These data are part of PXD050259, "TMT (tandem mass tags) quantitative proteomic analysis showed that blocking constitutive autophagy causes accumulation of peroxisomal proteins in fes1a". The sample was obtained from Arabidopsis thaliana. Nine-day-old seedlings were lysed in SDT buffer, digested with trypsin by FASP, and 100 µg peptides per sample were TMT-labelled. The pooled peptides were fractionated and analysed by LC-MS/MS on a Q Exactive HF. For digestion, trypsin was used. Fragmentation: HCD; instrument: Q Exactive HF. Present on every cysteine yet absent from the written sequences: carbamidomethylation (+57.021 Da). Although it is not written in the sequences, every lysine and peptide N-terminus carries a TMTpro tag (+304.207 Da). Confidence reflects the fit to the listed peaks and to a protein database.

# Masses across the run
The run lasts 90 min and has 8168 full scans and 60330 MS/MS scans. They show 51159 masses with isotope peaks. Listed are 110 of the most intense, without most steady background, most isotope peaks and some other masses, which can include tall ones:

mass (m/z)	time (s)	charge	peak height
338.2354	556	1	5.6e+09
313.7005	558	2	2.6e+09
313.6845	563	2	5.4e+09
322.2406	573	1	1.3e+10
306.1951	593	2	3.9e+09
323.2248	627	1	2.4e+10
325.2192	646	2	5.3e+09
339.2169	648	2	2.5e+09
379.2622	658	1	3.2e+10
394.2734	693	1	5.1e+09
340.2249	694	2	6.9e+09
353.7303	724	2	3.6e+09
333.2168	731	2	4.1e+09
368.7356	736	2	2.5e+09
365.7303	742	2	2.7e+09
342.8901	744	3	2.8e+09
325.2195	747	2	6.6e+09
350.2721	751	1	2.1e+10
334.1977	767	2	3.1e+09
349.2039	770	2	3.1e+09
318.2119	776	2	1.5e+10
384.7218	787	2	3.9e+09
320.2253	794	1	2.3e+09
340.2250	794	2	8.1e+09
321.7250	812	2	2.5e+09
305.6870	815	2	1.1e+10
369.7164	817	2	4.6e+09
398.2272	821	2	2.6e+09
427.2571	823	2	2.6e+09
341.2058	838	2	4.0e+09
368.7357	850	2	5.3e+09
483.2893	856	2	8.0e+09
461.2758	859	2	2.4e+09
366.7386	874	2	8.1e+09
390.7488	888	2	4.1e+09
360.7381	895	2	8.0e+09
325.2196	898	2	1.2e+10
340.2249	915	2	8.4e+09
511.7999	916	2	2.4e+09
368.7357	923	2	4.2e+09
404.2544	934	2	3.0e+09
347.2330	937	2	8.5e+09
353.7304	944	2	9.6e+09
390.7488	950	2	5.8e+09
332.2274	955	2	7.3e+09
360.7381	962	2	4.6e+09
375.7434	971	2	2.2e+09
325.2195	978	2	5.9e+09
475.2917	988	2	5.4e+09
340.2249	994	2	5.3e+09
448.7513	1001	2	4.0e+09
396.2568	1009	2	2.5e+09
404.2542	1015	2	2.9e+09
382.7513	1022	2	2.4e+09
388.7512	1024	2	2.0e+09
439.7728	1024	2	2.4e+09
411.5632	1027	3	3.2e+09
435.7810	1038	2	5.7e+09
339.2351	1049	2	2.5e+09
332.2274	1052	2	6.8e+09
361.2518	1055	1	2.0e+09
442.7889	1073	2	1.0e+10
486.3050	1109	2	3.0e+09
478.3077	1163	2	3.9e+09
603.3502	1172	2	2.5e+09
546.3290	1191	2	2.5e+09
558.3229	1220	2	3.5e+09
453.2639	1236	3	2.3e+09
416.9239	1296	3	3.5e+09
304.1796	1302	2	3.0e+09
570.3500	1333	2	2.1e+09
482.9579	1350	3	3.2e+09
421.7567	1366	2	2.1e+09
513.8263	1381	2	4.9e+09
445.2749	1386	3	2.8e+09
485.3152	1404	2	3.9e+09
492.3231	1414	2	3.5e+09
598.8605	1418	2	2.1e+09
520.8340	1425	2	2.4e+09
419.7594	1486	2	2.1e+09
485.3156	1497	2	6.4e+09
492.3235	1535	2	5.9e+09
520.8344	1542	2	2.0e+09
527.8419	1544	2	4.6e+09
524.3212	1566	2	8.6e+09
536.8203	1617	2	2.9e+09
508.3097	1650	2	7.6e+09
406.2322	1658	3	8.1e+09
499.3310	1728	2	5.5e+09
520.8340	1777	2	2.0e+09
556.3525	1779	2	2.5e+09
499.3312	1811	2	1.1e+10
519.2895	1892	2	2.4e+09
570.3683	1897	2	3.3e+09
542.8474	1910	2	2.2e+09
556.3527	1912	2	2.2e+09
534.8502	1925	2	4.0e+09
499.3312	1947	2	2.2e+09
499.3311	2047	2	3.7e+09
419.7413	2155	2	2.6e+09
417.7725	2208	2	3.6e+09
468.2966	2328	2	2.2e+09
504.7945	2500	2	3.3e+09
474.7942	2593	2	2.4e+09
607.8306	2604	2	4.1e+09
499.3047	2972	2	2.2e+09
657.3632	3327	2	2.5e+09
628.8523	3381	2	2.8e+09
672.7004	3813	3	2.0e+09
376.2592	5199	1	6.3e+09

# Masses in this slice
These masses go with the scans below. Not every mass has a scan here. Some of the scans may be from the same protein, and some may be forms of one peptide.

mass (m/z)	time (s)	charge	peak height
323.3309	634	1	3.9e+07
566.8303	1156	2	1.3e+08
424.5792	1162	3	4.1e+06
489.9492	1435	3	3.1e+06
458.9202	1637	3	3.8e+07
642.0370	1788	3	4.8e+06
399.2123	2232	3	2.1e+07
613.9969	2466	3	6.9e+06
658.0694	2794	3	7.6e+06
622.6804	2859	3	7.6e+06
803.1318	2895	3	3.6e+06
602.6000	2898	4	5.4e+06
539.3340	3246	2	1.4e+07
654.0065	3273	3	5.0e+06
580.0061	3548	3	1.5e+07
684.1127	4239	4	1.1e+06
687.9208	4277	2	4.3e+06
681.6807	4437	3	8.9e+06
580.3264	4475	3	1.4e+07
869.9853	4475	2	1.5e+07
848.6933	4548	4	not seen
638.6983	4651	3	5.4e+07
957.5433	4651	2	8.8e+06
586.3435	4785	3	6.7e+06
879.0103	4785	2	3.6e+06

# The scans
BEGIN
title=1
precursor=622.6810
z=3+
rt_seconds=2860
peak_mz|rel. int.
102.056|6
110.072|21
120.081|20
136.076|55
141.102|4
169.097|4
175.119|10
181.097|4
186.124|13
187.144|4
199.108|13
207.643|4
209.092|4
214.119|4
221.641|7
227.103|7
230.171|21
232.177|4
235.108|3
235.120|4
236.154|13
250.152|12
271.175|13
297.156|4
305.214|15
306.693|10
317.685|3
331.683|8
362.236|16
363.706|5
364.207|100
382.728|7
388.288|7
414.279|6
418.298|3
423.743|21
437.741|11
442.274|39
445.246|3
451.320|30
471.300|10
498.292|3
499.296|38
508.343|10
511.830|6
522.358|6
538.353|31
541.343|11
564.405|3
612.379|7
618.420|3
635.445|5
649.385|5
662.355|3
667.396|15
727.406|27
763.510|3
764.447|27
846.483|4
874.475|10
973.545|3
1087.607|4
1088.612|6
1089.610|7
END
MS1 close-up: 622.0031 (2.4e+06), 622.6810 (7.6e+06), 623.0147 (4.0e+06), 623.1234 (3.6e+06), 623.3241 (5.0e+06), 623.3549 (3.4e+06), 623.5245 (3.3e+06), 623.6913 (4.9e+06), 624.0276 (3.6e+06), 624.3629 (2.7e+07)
Best hit: HVADFVEPESK
ID confidence: secure, 99%
Next best: none found
Protein: Alpha-glucan water dikinase 1, chloroplastic (GWD1, Q9SAC6)
Peak labels: 102.056 = Imm-E | 110.072 = Imm-H | 120.081 = Imm-F | 199.108 = EP-CO internal | 209.092 = EP-H2O internal | 221.641 = b1++ | 227.103 = EP internal | 271.175 = b2++ | 305.214 = whole tag | 306.693 = b3++ | 364.207 = b4++ | 382.728 = y4++ | 414.279 = a1 | 437.741 = b5++ | 442.274 = b1 | 451.320 = y1 | 538.353 = y2 | 541.343 = b2 | 612.379 = b3 | 649.385 = y3-H2O | 667.396 = y3 | 727.406 = b4 | 764.447 = y4 | 846.483 = a5 | 874.475 = b5 | 973.545 = b6

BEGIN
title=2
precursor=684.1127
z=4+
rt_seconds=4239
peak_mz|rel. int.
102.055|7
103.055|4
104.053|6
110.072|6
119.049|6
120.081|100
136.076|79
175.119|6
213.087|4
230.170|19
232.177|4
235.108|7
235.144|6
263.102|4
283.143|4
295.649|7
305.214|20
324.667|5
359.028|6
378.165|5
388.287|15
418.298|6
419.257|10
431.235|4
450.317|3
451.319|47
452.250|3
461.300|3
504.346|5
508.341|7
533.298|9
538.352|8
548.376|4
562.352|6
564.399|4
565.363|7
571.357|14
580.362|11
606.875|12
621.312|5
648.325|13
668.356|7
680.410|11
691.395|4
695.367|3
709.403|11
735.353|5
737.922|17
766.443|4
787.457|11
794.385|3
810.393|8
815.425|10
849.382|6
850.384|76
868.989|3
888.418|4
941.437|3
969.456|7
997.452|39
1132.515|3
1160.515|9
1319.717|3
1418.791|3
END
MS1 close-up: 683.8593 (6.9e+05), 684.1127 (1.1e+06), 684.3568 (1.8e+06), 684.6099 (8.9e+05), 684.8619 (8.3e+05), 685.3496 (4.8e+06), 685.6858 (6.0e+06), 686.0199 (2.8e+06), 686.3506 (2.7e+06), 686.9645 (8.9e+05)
Best hit: NNDSDFYVDFAKEEK
ID confidence: secure, 99%
Next best: none found
Protein: Alpha-glucan water dikinase 1, chloroplastic (GWD1, Q9SAC6)
Peak labels: 102.055 = Imm-E | 120.081 = Imm-F | 136.076 = Imm-Y | 235.108 = DF-CO internal | 263.102 = DF internal | 305.214 = whole tag | 378.165 = YVD internal | 419.257 = b1 | 451.319 = y1 | 504.346 = AK internal | 533.298 = b2 | 562.352 = y2-H2O | 571.357 = y4++ | 580.362 = y2 | 606.875 = y5++ | 648.325 = b3 | 680.410 = y6++ | 691.395 = y3-H2O | 709.403 = y3 | 735.353 = b4 | 737.922 = y7++ | 766.443 = DFAK internal | 787.457 = y8++ | 850.384 = b5 | 868.989 = y9++ | 969.456 = a6 | 997.452 = b6 | 1132.515 = a7 | 1160.515 = b7

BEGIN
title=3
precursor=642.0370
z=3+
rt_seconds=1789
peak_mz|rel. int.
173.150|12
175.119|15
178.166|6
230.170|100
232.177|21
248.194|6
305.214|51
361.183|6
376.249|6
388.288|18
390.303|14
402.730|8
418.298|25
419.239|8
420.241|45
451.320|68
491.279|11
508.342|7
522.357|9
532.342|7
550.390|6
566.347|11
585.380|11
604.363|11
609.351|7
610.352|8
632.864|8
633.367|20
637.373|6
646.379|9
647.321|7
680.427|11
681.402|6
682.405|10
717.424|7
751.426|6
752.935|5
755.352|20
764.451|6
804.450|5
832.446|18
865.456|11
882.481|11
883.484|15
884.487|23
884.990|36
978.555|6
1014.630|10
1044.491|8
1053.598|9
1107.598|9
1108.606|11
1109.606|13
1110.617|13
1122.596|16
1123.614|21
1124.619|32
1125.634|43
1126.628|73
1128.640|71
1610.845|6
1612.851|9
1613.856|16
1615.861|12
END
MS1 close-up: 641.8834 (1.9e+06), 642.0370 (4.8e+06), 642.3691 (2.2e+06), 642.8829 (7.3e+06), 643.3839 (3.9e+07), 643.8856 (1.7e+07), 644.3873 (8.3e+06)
Best hit: DYGDGKGTAK
ID confidence: favoured, 80%
Next best: none found
Protein: Alpha-glucan water dikinase 1, chloroplastic (GWD1, Q9SAC6), if the peptide is right
Peak labels: 305.214 = whole tag | 420.241 = b1 | 451.320 = y1 | 522.357 = y2 | 585.380 = y6++ | 680.427 = y4 | 752.935 = y9++ | 755.352 = b4

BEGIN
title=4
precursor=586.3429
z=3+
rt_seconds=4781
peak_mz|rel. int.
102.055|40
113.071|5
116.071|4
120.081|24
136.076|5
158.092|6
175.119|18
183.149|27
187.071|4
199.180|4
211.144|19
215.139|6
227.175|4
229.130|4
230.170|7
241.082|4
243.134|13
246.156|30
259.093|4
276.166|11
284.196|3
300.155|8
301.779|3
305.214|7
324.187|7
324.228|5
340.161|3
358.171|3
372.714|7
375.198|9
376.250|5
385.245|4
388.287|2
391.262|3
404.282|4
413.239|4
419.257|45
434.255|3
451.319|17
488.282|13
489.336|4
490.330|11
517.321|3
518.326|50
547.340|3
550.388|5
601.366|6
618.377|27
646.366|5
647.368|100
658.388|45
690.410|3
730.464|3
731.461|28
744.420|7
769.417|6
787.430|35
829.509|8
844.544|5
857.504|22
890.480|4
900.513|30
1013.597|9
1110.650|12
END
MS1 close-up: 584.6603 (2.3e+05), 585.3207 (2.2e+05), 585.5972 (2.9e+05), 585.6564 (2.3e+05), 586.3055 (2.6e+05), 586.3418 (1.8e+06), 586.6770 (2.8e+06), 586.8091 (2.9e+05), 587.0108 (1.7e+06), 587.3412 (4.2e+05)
Best hit: NVEPLLEGLLEAR
ID confidence: secure, 99%
Next best: none found
Protein: Alpha-glucan water dikinase 1, chloroplastic (GWD1, Q9SAC6)
Peak labels: 102.055 = Imm-E | 158.092 = y1-NH3 | 175.119 = y1 | 183.149 = PL-CO internal | 187.071 = EG internal | 199.180 = LL-CO internal | 211.144 = PL internal | 215.139 = LE-CO internal | 227.175 = LL internal | 229.130 = y2-NH3 | 243.134 = LE internal | 246.156 = y2 | 284.196 = GLL internal | 300.155 = LEG internal | 305.214 = whole tag | 324.228 = PLL internal | 358.171 = y3-NH3 | 375.198 = y3 | 391.262 = a1 | 413.239 = LLEG internal | 419.257 = b1 | 488.282 = y4 | 490.330 = a2 | 518.326 = b2 | 601.366 = y5 | 647.368 = b3 | 658.388 = y6 | 744.420 = b4 | 769.417 = y7-H2O | 787.430 = y7 | 829.509 = a5 | 857.504 = b5 | 900.513 = y8 | 1013.597 = y9 | 1110.650 = y10

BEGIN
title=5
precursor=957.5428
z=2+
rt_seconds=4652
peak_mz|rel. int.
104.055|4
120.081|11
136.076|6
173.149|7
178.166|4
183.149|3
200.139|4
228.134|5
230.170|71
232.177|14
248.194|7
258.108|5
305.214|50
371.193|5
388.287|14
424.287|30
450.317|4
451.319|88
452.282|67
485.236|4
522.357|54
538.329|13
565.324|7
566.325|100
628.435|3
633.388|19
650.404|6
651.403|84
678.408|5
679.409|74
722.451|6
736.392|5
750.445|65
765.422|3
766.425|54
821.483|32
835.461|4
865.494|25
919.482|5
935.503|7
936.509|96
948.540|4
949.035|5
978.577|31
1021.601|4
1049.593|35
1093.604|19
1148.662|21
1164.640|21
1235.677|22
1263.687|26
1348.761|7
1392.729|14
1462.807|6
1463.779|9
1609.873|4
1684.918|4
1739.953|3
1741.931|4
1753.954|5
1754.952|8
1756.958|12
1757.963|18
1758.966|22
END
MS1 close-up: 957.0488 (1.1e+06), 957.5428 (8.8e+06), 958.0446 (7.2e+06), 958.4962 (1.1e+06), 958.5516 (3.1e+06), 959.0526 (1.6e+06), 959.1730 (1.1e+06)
Best hit: FNIAADLVDEAK
ID confidence: secure, 99%
Next best: none found
Protein: Alpha-glucan water dikinase 1, chloroplastic (GWD1, Q9SAC6)
Peak labels: 120.081 = Imm-F | 200.139 = NI-CO internal | 228.134 = NI internal | 258.108 = AAD internal | 305.214 = whole tag | 371.193 = IAAD internal | 424.287 = a1 | 451.319 = y1 | 452.282 = b1 | 522.357 = y2 | 538.329 = a2 | 566.325 = b2 | 633.388 = y3-H2O | 651.403 = y3 | 679.409 = b3 | 722.451 = a4 | 750.445 = b4 | 766.425 = y4 | 821.483 = b5 | 865.494 = y5 | 919.482 = b6-NH3 | 936.509 = b6 | 948.540 = precursor-H2O++ | 949.035 = precursor-NH3++ | 978.577 = y6 | 1021.601 = a7 | 1049.593 = b7 | 1093.604 = y7 | 1148.662 = b8 | 1164.640 = y8 | 1235.677 = y9 | 1263.687 = b9 | 1348.761 = y10 | 1392.729 = b10 | 1462.807 = y11 | 1463.779 = b11

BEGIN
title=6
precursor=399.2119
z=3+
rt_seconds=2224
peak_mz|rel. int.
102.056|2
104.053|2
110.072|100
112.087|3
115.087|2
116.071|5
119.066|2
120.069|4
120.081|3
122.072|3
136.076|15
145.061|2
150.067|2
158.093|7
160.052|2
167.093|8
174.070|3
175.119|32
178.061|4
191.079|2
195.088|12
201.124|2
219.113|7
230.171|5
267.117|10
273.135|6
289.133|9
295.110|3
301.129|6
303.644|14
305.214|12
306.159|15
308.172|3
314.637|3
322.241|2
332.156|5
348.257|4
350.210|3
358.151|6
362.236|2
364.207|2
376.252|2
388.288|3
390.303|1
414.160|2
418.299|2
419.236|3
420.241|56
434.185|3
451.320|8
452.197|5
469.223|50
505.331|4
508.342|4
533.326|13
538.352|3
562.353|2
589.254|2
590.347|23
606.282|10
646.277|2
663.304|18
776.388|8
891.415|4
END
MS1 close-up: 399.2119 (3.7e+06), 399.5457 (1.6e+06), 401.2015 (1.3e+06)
Best hit: DLGHYMR
ID confidence: secure, 99%
Next best: none found
Protein: Alpha-glucan water dikinase 1, chloroplastic (GWD1, Q9SAC6)
Peak labels: 104.053 = Imm-M | 110.072 = Imm-H | 112.087 = Imm-R-NH3 | 136.076 = Imm-Y | 158.093 = y1-NH3 | 167.093 = GH-CO internal | 175.119 = y1 | 195.088 = GH internal | 267.117 = YM-CO internal | 273.135 = HY-CO internal | 289.133 = y2-NH3 | 295.110 = YM internal | 301.129 = HY internal | 303.644 = y4++ | 305.214 = whole tag | 306.159 = y2 | 308.172 = LGH internal | 332.156 = y5++ | 358.151 = GHY internal | 364.207 = b4++ | 420.241 = b1 | 452.197 = y3-NH3 | 469.223 = y3 | 505.331 = a2 | 533.326 = b2 | 562.353 = a3 | 589.254 = y4-NH3 | 590.347 = b3 | 606.282 = y4 | 646.277 = y5-NH3 | 663.304 = y5 | 776.388 = y6

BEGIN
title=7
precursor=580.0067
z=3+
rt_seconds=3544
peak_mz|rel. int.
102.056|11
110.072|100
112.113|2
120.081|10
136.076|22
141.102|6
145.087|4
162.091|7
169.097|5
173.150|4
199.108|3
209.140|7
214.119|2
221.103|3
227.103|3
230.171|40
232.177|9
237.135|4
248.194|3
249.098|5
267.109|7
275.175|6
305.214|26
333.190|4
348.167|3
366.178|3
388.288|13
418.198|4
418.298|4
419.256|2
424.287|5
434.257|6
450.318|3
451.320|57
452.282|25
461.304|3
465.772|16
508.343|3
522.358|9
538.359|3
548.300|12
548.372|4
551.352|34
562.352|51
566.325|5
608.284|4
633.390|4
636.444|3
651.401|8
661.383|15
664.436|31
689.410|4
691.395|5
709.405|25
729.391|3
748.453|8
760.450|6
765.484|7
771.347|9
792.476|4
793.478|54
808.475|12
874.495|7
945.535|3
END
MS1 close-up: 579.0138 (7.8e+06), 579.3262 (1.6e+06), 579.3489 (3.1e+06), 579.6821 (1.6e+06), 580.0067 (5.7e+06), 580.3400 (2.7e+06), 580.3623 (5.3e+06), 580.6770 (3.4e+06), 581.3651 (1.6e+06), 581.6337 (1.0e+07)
Best hit: FVLEHVEEK
ID confidence: secure, 99%
Next best: none found
Protein: Alpha-glucan water dikinase 1, chloroplastic (GWD1, Q9SAC6)
Peak labels: 102.056 = Imm-E | 110.072 = Imm-H | 120.081 = Imm-F | 209.140 = HV-CO internal | 237.135 = HV internal | 249.098 = EH-H2O internal | 267.109 = EH internal | 305.214 = whole tag | 348.167 = EHV-H2O internal | 366.178 = EHV internal | 424.287 = a1 | 451.320 = y1 | 452.282 = b1 | 465.772 = b5++ | 551.352 = b2 | 562.352 = y2-H2O | 636.444 = a3 | 664.436 = b3 | 691.395 = y3-H2O | 709.405 = y3 | 765.484 = a4 | 793.478 = b4 | 808.475 = y4 | 945.535 = y5

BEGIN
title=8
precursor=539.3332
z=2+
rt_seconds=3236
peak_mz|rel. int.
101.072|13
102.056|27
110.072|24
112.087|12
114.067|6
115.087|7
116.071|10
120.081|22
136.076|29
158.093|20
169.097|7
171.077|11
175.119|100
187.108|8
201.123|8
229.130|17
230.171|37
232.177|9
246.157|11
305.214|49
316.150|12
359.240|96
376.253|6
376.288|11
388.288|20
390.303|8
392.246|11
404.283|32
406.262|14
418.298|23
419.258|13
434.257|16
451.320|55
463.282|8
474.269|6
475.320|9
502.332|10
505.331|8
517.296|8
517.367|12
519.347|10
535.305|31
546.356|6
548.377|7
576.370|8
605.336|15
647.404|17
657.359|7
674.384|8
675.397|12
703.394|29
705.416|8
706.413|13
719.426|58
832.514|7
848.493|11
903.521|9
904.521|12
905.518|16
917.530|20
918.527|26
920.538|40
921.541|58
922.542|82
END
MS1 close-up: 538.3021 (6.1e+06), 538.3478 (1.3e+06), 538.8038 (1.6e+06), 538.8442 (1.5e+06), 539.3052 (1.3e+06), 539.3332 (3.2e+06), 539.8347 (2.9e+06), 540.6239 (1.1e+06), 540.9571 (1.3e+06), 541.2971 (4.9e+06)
Best hit: VLSDIAR
ID confidence: uncertain, 55%
Next best: VISDLAR (outside chance, 35%)
Protein: Alpha-glucan water dikinase 1, chloroplastic (GWD1, Q9SAC6) (or a close relative)
Peak labels (top candidate): 112.087 = Imm-R-NH3 | 158.093 = y1-NH3 | 175.119 = y1 | 229.130 = y2-NH3 | 246.157 = y2 | 305.214 = whole tag | 316.150 = LSD internal | 359.240 = y3 | 376.288 = a1 | 404.283 = b1 | 474.269 = y4 | 517.367 = b2 | 657.359 = y6-NH3 | 674.384 = y6 | 719.426 = b4 | 832.514 = b5

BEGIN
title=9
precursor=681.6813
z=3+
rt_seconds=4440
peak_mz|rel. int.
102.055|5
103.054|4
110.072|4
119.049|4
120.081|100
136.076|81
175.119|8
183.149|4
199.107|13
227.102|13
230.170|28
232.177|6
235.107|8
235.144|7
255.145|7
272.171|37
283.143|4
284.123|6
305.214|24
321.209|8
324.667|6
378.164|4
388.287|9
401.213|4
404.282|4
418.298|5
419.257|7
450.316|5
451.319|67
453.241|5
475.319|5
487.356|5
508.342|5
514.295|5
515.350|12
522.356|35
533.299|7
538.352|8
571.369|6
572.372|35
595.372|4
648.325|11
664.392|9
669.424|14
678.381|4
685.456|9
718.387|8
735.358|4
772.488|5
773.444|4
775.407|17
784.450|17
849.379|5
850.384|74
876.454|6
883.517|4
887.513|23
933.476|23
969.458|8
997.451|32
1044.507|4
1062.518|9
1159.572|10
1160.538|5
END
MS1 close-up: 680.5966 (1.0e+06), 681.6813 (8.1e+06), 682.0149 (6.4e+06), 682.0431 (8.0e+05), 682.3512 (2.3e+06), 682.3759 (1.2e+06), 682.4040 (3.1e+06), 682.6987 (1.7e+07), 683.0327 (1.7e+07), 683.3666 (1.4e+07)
Compared with scan 2, this peptide measures about 690.40 Da lighter. Recurring here: that scan's b1, b2, b3, b4, b5, b6 and y1.
Best hit: NNDSDFYVDFAK
ID confidence: secure, 99%
Next best: none found
Protein: Alpha-glucan water dikinase 1, chloroplastic (GWD1, Q9SAC6)
Peak labels: 120.081 = Imm-F | 136.076 = Imm-Y | 305.214 = whole tag | 378.164 = YVD internal | 419.257 = b1 | 451.319 = y1 | 522.356 = y2 | 533.299 = b2 | 648.325 = b3 | 669.424 = y3 | 735.358 = b4 | 784.450 = y4 | 850.384 = b5 | 883.517 = y5 | 969.458 = a6 | 997.451 = b6

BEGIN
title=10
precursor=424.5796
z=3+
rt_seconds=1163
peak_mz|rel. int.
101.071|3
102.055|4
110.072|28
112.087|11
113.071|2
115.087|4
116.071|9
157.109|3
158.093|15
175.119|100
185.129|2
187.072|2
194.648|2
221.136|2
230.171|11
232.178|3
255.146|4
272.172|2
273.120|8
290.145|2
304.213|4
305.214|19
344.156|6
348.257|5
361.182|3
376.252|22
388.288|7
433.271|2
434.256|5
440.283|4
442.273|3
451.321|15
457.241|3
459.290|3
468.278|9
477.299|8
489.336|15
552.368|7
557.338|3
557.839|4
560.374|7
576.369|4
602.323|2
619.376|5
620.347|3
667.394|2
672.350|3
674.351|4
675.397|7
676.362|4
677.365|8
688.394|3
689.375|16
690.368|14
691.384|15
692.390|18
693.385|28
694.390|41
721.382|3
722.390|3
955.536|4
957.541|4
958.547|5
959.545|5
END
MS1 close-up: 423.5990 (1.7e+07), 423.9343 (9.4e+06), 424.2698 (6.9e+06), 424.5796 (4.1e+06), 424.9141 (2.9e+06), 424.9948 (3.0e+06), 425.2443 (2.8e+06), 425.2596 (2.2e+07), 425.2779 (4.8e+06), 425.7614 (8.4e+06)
Best hit: not identified

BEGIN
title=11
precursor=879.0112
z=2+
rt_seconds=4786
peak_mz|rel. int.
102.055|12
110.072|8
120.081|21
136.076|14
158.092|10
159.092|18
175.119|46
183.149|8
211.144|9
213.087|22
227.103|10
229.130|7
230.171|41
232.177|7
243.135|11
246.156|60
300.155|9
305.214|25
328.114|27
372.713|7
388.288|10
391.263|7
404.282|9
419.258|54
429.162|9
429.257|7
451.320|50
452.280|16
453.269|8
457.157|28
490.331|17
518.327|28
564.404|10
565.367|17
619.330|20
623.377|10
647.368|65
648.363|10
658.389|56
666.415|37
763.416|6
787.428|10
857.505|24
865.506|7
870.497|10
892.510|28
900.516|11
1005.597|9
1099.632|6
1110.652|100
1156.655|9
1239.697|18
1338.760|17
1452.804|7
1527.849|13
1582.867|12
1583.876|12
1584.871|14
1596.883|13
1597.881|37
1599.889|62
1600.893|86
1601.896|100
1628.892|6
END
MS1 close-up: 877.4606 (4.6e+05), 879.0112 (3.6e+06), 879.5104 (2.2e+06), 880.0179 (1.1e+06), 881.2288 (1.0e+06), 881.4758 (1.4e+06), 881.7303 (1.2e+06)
The same neutral mass as scan 4, in a different charge state and at about the same time. Recurring here: scan 4's b3, b5, y1, y2, y6, y7, y8 and y10.
Best hit: NVEPLLEGLLEAR
ID confidence: secure, 99%
Next best: none found
Protein: Alpha-glucan water dikinase 1, chloroplastic (GWD1, Q9SAC6)
Peak labels: 102.055 = Imm-E | 158.092 = y1-NH3 | 175.119 = y1 | 229.130 = y2-NH3 | 246.156 = y2 | 300.155 = LEG internal | 305.214 = whole tag | 391.263 = a1 | 419.258 = b1 | 453.269 = EPLL internal | 490.331 = a2 | 518.327 = b2 | 623.377 = PLLEGL internal | 647.368 = b3 | 658.389 = y6 | 787.428 = y7 | 857.505 = b5 | 870.497 = precursor-NH3++ | 900.516 = y8 | 1099.632 = b7 | 1110.652 = y10 | 1156.655 = b8 | 1239.697 = y11 | 1338.760 = y12

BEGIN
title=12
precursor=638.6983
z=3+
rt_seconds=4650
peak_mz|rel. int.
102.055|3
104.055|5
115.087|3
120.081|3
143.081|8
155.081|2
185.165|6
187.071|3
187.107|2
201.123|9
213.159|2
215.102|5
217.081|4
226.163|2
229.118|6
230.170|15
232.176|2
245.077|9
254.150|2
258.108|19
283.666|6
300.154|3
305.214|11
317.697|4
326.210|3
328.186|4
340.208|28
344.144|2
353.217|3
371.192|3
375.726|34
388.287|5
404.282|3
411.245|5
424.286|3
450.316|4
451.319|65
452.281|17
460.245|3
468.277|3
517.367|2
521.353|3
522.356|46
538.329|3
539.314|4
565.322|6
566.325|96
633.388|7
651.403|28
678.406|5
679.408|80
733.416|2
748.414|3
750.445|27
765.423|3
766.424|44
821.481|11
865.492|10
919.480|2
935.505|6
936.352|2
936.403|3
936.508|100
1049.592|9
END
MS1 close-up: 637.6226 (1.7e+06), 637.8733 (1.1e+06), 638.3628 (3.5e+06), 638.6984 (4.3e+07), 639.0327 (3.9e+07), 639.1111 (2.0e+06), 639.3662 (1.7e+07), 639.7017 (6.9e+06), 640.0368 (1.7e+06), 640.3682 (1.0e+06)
Same neutral mass as scan 5, in a different charge state and at about the same time. Recurring here: scan 5's b5, b6, b7, y1, y2, y3, y4 and y5.
Best hit: FNIAADLVDEAK
ID confidence: secure, 99%
Next best: none found
Protein: Alpha-glucan water dikinase 1, chloroplastic (GWD1, Q9SAC6)
Peak labels: 102.055 = Imm-E | 115.087 = AA-CO internal | 120.081 = Imm-F | 143.081 = AA internal | 185.165 = LV-CO internal | 187.071 = AD internal | 187.107 = VD-CO internal | 201.123 = DL-CO internal | 213.159 = LV internal | 215.102 = VD internal | 217.081 = DE-CO internal | 226.163 = y1++ | 229.118 = DL internal | 245.077 = DE internal | 258.108 = AAD internal | 300.154 = ADL internal | 305.214 = whole tag | 328.186 = DLV internal | 344.144 = VDE internal | 371.192 = IAAD internal | 424.286 = a1 | 451.319 = y1 | 452.281 = b1 | 522.356 = y2 | 538.329 = a2 | 566.325 = b2 | 633.388 = y3-H2O | 651.403 = y3 | 679.408 = b3 | 733.416 = b4-NH3 | 748.414 = y4-H2O | 750.445 = b4 | 766.424 = y4 | 821.481 = b5 | 865.492 = y5 | 919.480 = b6-NH3 | 936.508 = b6 | 1049.592 = b7

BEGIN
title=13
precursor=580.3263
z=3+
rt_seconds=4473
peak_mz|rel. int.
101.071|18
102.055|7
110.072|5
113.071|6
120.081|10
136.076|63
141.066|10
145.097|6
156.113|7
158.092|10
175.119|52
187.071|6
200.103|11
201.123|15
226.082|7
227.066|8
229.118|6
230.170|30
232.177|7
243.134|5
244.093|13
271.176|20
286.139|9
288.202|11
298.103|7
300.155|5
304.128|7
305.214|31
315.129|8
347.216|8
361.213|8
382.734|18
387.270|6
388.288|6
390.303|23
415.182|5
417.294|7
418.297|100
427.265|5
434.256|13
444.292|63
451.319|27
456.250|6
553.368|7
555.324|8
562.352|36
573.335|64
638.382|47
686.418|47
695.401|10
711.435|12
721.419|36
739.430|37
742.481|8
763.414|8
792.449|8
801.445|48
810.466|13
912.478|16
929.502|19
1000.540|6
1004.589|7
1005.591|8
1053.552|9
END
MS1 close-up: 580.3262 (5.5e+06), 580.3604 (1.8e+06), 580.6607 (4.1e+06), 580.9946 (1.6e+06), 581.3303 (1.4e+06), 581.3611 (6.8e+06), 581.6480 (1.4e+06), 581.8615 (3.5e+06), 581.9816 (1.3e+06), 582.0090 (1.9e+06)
Best hit: LYGTAQDIEGVIR
ID confidence: secure, 99%
Next best: none found
Protein: Alpha-glucan water dikinase 1, chloroplastic (GWD1, Q9SAC6)
Peak labels: 101.071 = Imm-Q | 102.055 = Imm-E | 136.076 = Imm-Y | 158.092 = y1-NH3 | 175.119 = y1 | 187.071 = EG internal | 200.103 = AQ internal | 201.123 = DI-CO internal | 229.118 = DI internal | 243.134 = IE internal | 244.093 = QD internal | 271.176 = y2-NH3 | 286.139 = EGV internal | 288.202 = y2 | 300.155 = IEG internal | 305.214 = whole tag | 315.129 = AQD internal | 387.270 = y3 | 390.303 = a1 | 415.182 = DIEG internal | 418.297 = b1 | 427.265 = y4-NH3 | 444.292 = y4 | 456.250 = y8-H2O++ | 553.368 = a2 | 555.324 = y5-H2O | 573.335 = y5 | 638.382 = b3 | 686.418 = y6 | 711.435 = a4 | 721.419 = b4-H2O | 739.430 = b4 | 792.449 = b5-H2O | 801.445 = y7 | 810.466 = b5 | 912.478 = y8-NH3 | 929.502 = y8 | 1000.540 = y9 | 1053.552 = b7

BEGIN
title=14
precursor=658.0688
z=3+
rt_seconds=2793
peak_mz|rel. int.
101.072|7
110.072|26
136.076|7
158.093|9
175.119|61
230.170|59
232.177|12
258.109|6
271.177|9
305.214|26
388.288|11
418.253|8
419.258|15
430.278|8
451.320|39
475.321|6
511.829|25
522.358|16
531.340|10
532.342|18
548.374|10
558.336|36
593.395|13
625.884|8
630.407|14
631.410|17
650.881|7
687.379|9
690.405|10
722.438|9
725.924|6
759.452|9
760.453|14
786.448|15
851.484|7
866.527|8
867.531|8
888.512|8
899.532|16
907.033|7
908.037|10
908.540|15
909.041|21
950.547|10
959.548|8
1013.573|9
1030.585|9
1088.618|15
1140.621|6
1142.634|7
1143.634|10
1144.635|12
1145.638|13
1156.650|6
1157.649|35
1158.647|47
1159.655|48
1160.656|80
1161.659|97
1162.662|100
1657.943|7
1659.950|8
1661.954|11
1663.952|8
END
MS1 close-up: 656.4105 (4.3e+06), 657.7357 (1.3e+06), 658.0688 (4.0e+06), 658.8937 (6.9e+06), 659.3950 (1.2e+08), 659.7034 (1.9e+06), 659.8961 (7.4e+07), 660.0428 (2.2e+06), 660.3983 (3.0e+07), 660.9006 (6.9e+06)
Best hit: GKLDVEEAAK
ID confidence: secure, 99%
Next best: none found
Protein: Surfeit locus protein 6 (AN1_LOCUS21330, A0A654FYJ4)
Peak labels: 305.214 = whole tag | 451.320 = y1 | 511.829 = b4++ | 522.358 = y2 | 593.395 = y3 | 625.884 = b6++ | 690.405 = b7++ | 722.438 = y4 | 725.924 = b8++ | 851.484 = y5 | 950.547 = y6 | 1160.656 = y8-H2O | 1161.659 = y8-H2O 13C | 1162.662 = y8-H2O 13C2

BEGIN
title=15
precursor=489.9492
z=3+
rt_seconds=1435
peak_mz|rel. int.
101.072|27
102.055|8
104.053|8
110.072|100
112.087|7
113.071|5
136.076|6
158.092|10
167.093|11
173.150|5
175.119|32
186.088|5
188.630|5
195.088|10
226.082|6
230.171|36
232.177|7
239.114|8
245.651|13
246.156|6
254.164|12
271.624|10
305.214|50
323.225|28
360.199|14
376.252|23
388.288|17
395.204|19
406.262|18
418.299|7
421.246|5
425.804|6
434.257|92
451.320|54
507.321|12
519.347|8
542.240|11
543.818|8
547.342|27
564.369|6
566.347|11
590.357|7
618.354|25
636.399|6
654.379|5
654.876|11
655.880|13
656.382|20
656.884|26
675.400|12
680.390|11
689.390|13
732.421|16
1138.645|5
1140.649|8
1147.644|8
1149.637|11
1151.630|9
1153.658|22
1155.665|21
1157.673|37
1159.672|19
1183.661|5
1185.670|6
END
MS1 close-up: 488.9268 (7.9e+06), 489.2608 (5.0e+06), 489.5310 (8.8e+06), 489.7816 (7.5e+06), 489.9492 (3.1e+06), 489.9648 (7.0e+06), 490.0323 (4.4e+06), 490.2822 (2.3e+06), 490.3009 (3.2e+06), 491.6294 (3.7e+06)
Best hit: ANQAVNDK
ID confidence: probable, 90%
Next best: none found
Protein: Alpha-glucan water dikinase 1, chloroplastic (GWD1, Q9SAC6)
Peak labels: 101.072 = Imm-Q | 305.214 = whole tag | 376.252 = b1 | 451.320 = y1 | 566.347 = y2 | 590.357 = a3 | 618.354 = b3 | 680.390 = y3 | 689.390 = b4

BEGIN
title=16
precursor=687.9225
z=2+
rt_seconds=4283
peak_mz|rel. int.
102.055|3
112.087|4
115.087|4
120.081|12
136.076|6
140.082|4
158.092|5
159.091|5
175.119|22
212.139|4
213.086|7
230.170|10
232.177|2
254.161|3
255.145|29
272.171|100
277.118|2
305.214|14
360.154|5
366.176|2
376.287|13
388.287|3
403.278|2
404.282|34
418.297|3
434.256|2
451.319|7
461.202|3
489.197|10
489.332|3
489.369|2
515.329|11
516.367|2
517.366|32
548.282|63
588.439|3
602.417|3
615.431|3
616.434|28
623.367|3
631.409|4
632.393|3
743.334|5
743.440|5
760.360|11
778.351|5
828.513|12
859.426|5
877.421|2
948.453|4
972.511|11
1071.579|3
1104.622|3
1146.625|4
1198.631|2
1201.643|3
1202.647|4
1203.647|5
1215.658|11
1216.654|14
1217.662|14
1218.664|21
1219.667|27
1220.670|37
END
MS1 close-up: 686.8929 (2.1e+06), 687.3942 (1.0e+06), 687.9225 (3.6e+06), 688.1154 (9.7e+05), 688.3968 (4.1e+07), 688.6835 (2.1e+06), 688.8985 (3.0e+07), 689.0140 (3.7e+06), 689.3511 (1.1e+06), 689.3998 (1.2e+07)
Best hit: LVDIDAAVVR
ID confidence: probable, 90%
Next best: none found
Protein: Conserved oligomeric Golgi complex subunit 2 (AT9943_LOCUS16582, A0A7G2F0N3)
Peak labels: 112.087 = Imm-R-NH3 | 158.092 = y1-NH3 | 175.119 = y1 | 305.214 = whole tag | 418.297 = b1 | 489.369 = a2 | 515.329 = y5 | 517.366 = b2 | 632.393 = b3 | 743.440 = y7
Likely co-fragmented peptide: VIVPDFEPR (2+, m/z 688.40): 272.171 = y2 | 548.282 = y4 | 616.434 = b3 | 760.360 = y6 | 828.513 = b5 | 859.426 = y7 | 972.511 = y8 | 1104.622 = b7

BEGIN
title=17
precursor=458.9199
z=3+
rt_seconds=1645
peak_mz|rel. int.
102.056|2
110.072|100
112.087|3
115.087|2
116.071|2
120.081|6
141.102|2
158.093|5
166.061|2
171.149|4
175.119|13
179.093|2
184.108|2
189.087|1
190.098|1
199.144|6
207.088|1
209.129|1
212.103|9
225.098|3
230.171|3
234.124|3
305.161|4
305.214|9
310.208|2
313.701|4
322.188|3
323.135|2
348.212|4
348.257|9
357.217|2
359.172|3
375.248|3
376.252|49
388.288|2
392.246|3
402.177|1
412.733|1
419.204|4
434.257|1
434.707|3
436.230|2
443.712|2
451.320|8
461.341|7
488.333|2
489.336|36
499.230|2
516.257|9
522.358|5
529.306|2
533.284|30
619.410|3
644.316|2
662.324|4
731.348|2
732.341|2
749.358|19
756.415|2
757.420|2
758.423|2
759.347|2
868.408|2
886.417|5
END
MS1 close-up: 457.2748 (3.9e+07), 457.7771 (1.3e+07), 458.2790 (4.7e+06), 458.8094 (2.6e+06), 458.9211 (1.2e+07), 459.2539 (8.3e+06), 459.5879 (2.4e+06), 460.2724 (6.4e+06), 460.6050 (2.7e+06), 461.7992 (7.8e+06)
Best hit: AIHSEPNFR
ID confidence: secure, 99%
Next best: none found
Protein: Alpha-glucan water dikinase 1, chloroplastic (GWD1, Q9SAC6)
Peak labels: 102.056 = Imm-E | 110.072 = Imm-H | 112.087 = Imm-R-NH3 | 120.081 = Imm-F | 158.093 = y1-NH3 | 175.119 = y1 | 184.108 = PN-CO internal | 207.088 = HS-H2O internal | 212.103 = PN internal | 225.098 = HS internal | 305.161 = y2-NH3 | 305.214 = whole tag | 313.701 = b3++ | 322.188 = y2 | 348.212 = b4-H2O++ | 348.257 = a1 | 357.217 = b4++ | 359.172 = PNF internal | 376.252 = b1 | 412.733 = b5-H2O++ | 419.204 = y3-NH3 | 434.707 = y7-H2O++ | 436.230 = y3 | 443.712 = y7++ | 461.341 = a2 | 489.336 = b2 | 516.257 = y4-NH3 | 533.284 = y4 | 644.316 = y5-H2O | 662.324 = y5 | 731.348 = y6-H2O | 749.358 = y6 | 868.408 = y7-H2O | 886.417 = y7

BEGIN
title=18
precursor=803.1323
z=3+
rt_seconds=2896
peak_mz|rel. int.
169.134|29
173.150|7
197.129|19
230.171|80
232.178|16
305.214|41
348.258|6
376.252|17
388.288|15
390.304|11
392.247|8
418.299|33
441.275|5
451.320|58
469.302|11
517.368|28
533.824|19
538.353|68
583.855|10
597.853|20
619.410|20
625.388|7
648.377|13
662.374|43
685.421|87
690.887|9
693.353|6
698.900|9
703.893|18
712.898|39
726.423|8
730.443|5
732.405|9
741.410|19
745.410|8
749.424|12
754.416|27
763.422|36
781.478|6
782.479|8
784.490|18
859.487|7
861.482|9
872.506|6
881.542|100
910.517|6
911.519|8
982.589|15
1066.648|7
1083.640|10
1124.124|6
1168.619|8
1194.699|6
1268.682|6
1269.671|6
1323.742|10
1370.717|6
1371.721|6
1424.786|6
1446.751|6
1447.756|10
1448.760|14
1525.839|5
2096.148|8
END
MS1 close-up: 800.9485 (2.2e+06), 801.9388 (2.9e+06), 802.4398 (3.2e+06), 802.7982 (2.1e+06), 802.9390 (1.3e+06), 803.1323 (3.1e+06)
Best hit: AKEEQETTPVFSK via the M+1 peak
ID confidence: secure, 99%
Next best: none found
Protein: Alpha-glucan water dikinase 1, chloroplastic (GWD1, Q9SAC6)
Peak labels: 169.134 = PV-CO internal | 197.129 = PV internal | 305.214 = whole tag | 348.258 = a1 | 376.252 = b1 | 441.275 = y5++ | 451.320 = y1 | 469.302 = b3++ | 533.824 = b4++ | 538.353 = y2 | 597.853 = b5++ | 662.374 = b6++ | 685.421 = y3 | 703.893 = b7-H2O++ | 712.898 = b7++ | 754.416 = b8-H2O++ | 763.422 = b8++ | 784.490 = y4 | 861.482 = b10++ | 881.542 = y5 | 982.589 = y6 | 1066.648 = b4 | 1083.640 = y7 | 1194.699 = b5 | 1323.742 = b6 | 1424.786 = b7 | 1525.839 = b8

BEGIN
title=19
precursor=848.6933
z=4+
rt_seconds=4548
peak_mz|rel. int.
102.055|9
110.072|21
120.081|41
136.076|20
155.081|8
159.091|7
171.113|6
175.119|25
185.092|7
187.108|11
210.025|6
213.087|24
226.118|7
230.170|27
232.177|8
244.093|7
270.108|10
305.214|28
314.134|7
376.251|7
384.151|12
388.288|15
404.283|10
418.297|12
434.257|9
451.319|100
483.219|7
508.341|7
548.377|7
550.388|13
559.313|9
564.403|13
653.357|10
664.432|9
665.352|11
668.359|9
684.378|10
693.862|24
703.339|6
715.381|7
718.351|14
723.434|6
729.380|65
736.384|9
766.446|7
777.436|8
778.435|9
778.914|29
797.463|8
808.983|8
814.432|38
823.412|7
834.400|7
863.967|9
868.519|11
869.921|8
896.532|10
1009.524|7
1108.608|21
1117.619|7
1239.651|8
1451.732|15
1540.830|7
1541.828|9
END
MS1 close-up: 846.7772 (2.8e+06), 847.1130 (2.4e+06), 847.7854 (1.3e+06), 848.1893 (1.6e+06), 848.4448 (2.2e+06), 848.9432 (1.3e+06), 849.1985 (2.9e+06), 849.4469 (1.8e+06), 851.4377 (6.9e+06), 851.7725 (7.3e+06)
Best hit: VRGEEEIPDGAVAVLTPDMPDVLSHVSVR
ID confidence: probable, 90%
Next best: none found
Protein: Alpha-glucan water dikinase 1, chloroplastic (GWD1, Q9SAC6)
Peak labels: 102.055 = Imm-E | 110.072 = Imm-H | 175.119 = y1 | 244.093 = DGA internal | 270.108 = PDG internal | 305.214 = whole tag | 314.134 = TPD internal | 404.283 = b1 | 559.313 = b7++ | 665.352 = b9++ | 684.378 = y6 | 693.862 = b10++ | 729.380 = b11++ | 778.914 = b12++ | 797.463 = y7 | 814.432 = b13++ | 863.967 = b14++ | 896.532 = y8 | 1108.608 = y10 | 1117.619 = b7 | 1239.651 = y11 | 1451.732 = y13

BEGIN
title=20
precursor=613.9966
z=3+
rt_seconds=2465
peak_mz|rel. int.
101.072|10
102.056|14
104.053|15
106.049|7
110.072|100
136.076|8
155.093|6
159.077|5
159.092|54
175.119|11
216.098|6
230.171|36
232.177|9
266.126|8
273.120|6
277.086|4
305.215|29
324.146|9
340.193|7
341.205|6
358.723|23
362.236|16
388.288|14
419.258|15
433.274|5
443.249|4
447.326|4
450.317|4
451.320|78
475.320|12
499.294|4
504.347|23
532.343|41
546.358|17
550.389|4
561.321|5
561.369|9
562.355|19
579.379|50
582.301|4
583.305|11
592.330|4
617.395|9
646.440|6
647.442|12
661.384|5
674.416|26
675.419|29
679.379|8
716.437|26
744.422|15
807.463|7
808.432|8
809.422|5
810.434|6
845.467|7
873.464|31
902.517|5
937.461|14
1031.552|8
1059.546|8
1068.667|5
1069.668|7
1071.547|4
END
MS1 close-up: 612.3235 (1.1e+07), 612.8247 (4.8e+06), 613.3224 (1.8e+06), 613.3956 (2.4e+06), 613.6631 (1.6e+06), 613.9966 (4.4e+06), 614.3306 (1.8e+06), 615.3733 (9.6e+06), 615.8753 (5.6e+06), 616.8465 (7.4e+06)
Best hit: GGIM[Oxidation]EEWHQK via the M+1 peak
ID confidence: secure, 99%
Next best: none found
Protein: Alpha-glucan water dikinase 1, chloroplastic (GWD1, Q9SAC6)
Peak labels: 101.072 = Imm-Q | 102.056 = Imm-E | 104.053 = Imm-M | 110.072 = Imm-H | 159.092 = Imm-W | 266.126 = HQ internal | 277.086 = M[Oxidation]E internal | 305.215 = whole tag | 324.146 = WH internal | 358.723 = y3++ | 362.236 = b1 | 419.258 = b2 | 443.249 = y4-NH3++ | 451.320 = y1 | 504.347 = a3 | 532.343 = b3 | 561.369 = y2-H2O | 562.355 = y2-NH3 | 579.379 = y2 | 592.330 = precursor-CH4SO+++ | 679.379 = b4 | 716.437 = y3 | 744.422 = b5-CH4SO | 873.464 = b6-CH4SO | 902.517 = y4 | 937.461 = b6 | 1031.552 = y5 | 1059.546 = b7-CH4SO

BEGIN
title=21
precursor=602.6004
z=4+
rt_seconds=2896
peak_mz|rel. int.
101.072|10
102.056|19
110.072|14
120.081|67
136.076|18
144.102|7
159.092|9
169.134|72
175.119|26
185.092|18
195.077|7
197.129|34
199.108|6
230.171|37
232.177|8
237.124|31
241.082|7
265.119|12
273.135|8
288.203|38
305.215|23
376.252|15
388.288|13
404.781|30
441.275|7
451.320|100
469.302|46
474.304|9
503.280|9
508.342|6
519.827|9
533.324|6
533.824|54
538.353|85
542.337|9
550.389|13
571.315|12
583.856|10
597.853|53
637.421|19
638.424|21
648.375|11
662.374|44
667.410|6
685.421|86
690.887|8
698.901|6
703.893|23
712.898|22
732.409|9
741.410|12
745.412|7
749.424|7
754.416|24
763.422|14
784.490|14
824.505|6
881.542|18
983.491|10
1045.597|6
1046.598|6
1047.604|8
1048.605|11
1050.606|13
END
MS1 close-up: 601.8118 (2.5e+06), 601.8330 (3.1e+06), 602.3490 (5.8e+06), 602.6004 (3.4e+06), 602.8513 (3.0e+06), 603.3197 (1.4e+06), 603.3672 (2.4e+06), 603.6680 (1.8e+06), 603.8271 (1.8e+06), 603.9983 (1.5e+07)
Best hit: AKEEQETTPVFSK via the M+1 peak
ID confidence: secure, 99%
Next best: none found
Protein: Alpha-glucan water dikinase 1, chloroplastic (GWD1, Q9SAC6)
Peak labels: 101.072 = Imm-Q | 102.056 = Imm-E | 120.081 = Imm-F | 169.134 = PV-CO internal | 197.129 = PV internal | 199.108 = TP internal | 305.215 = whole tag | 376.252 = b1 | 404.781 = b2++ | 441.275 = y5++ | 451.320 = y1 | 469.302 = b3++ | 533.824 = b4++ | 538.353 = y2 | 597.853 = b5++ | 662.374 = b6++ | 667.410 = y3-H2O | 685.421 = y3 | 703.893 = b7-H2O++ | 712.898 = b7++ | 754.416 = b8-H2O++ | 763.422 = b8++ | 784.490 = y4 | 881.542 = y5

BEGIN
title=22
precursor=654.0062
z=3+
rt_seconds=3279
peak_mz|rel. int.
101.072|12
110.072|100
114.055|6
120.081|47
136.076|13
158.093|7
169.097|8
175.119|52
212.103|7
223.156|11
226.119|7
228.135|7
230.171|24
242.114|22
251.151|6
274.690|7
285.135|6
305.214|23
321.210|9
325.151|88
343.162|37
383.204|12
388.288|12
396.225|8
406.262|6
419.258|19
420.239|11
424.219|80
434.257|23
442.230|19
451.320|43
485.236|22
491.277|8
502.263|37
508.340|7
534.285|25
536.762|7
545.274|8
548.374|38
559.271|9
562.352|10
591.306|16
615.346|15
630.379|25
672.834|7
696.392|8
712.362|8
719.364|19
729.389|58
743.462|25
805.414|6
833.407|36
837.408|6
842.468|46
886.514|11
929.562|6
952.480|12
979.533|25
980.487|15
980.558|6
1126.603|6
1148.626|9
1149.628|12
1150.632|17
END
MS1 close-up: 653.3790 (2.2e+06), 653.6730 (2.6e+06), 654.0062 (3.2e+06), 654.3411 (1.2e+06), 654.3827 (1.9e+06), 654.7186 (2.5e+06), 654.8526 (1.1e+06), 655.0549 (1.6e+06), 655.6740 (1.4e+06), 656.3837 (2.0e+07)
Best hit: NN[Deamidated]GQNFHINLPTER via the M+1 peak
ID confidence: probable, 85%
Next best: none found
Protein: Alpha-glucan water dikinase 1, chloroplastic (GWD1, Q9SAC6)
Peak labels: 101.072 = Imm-Q | 110.072 = Imm-H | 120.081 = Imm-F | 158.093 = y1-NH3 | 175.119 = y1 | 223.156 = HI-CO internal | 228.135 = IN internal | 251.151 = HI internal | 285.135 = FH internal | 305.214 = whole tag | 419.258 = b1 | 485.236 = y4-NH3 | 502.263 = y4 | 534.285 = b2 | 559.271 = b7++ | 591.306 = b3 | 615.346 = y5 | 672.834 = b9++ | 712.362 = y6-NH3 | 719.364 = b4 | 729.389 = y6 | 805.414 = a5 | 833.407 = b5 | 842.468 = y7 | 979.533 = y8 | 1126.603 = y9

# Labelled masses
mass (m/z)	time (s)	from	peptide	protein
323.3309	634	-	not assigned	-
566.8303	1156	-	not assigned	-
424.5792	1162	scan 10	not assigned	-
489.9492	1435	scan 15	ANQAVNDK	GWD1
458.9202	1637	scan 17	AIHSEPNFR	GWD1
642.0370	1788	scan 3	DYGDGKGTAK (uncertain)	GWD1, if the peptide is right
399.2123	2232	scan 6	DLGHYMR	GWD1
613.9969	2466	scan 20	GGIM[Oxidation]EEWHQK via the M+1 peak	GWD1
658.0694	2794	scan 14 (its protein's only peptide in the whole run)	GKLDVEEAAK	Surfeit locus protein 6 (A0A654FYJ4) (rests on one peptide)
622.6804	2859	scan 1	HVADFVEPESK	GWD1
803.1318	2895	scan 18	AKEEQETTPVFSK via the M+1 peak	GWD1
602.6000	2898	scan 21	AKEEQETTPVFSK via the M+1 peak	GWD1
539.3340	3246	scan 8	VLSDIAR (I or L uncertain)	GWD1 (or a close relative)
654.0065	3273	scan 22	NN[Deamidated]GQNFHINLPTER via the M+1 peak	GWD1
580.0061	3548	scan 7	FVLEHVEEK	GWD1
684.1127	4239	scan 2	NNDSDFYVDFAKEEK	GWD1
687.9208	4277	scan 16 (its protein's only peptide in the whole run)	LVDIDAAVVR	Conserved oligomeric Golgi complex subunit 2 (A0A7G2F0N3) (rests on one peptide)
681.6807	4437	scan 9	NNDSDFYVDFAK	GWD1
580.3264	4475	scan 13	LYGTAQDIEGVIR	GWD1
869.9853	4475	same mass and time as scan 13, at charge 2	LYGTAQDIEGVIR	GWD1
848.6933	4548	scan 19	VRGEEEIPDGAVAVLTPDMPDVLSHVSVR	GWD1
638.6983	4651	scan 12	FNIAADLVDEAK	GWD1
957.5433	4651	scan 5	FNIAADLVDEAK	GWD1
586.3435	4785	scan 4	NVEPLLEGLLEAR	GWD1
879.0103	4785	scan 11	NVEPLLEGLLEAR	GWD1

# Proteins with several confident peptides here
- Scans 1, 2, 4, 5, 6, 7, 8, 9, 11, 12, 13, 15, 17, 18, 19, 20, 21 and 22: 15 peptides of Alpha-glucan water dikinase 1, chloroplastic (GWD1, Q9SAC6). These scans cover residues 190-203, 320-330, 347-359, 467-481, 516-527, 621-630, 679-687, 697-703, 753-774, 980-1008, 1132-1139, 1360-1366 and 1374-1386 of its 1399 residues. 1 of the peptides could also come from a close relative. Scan 3 may belong here too.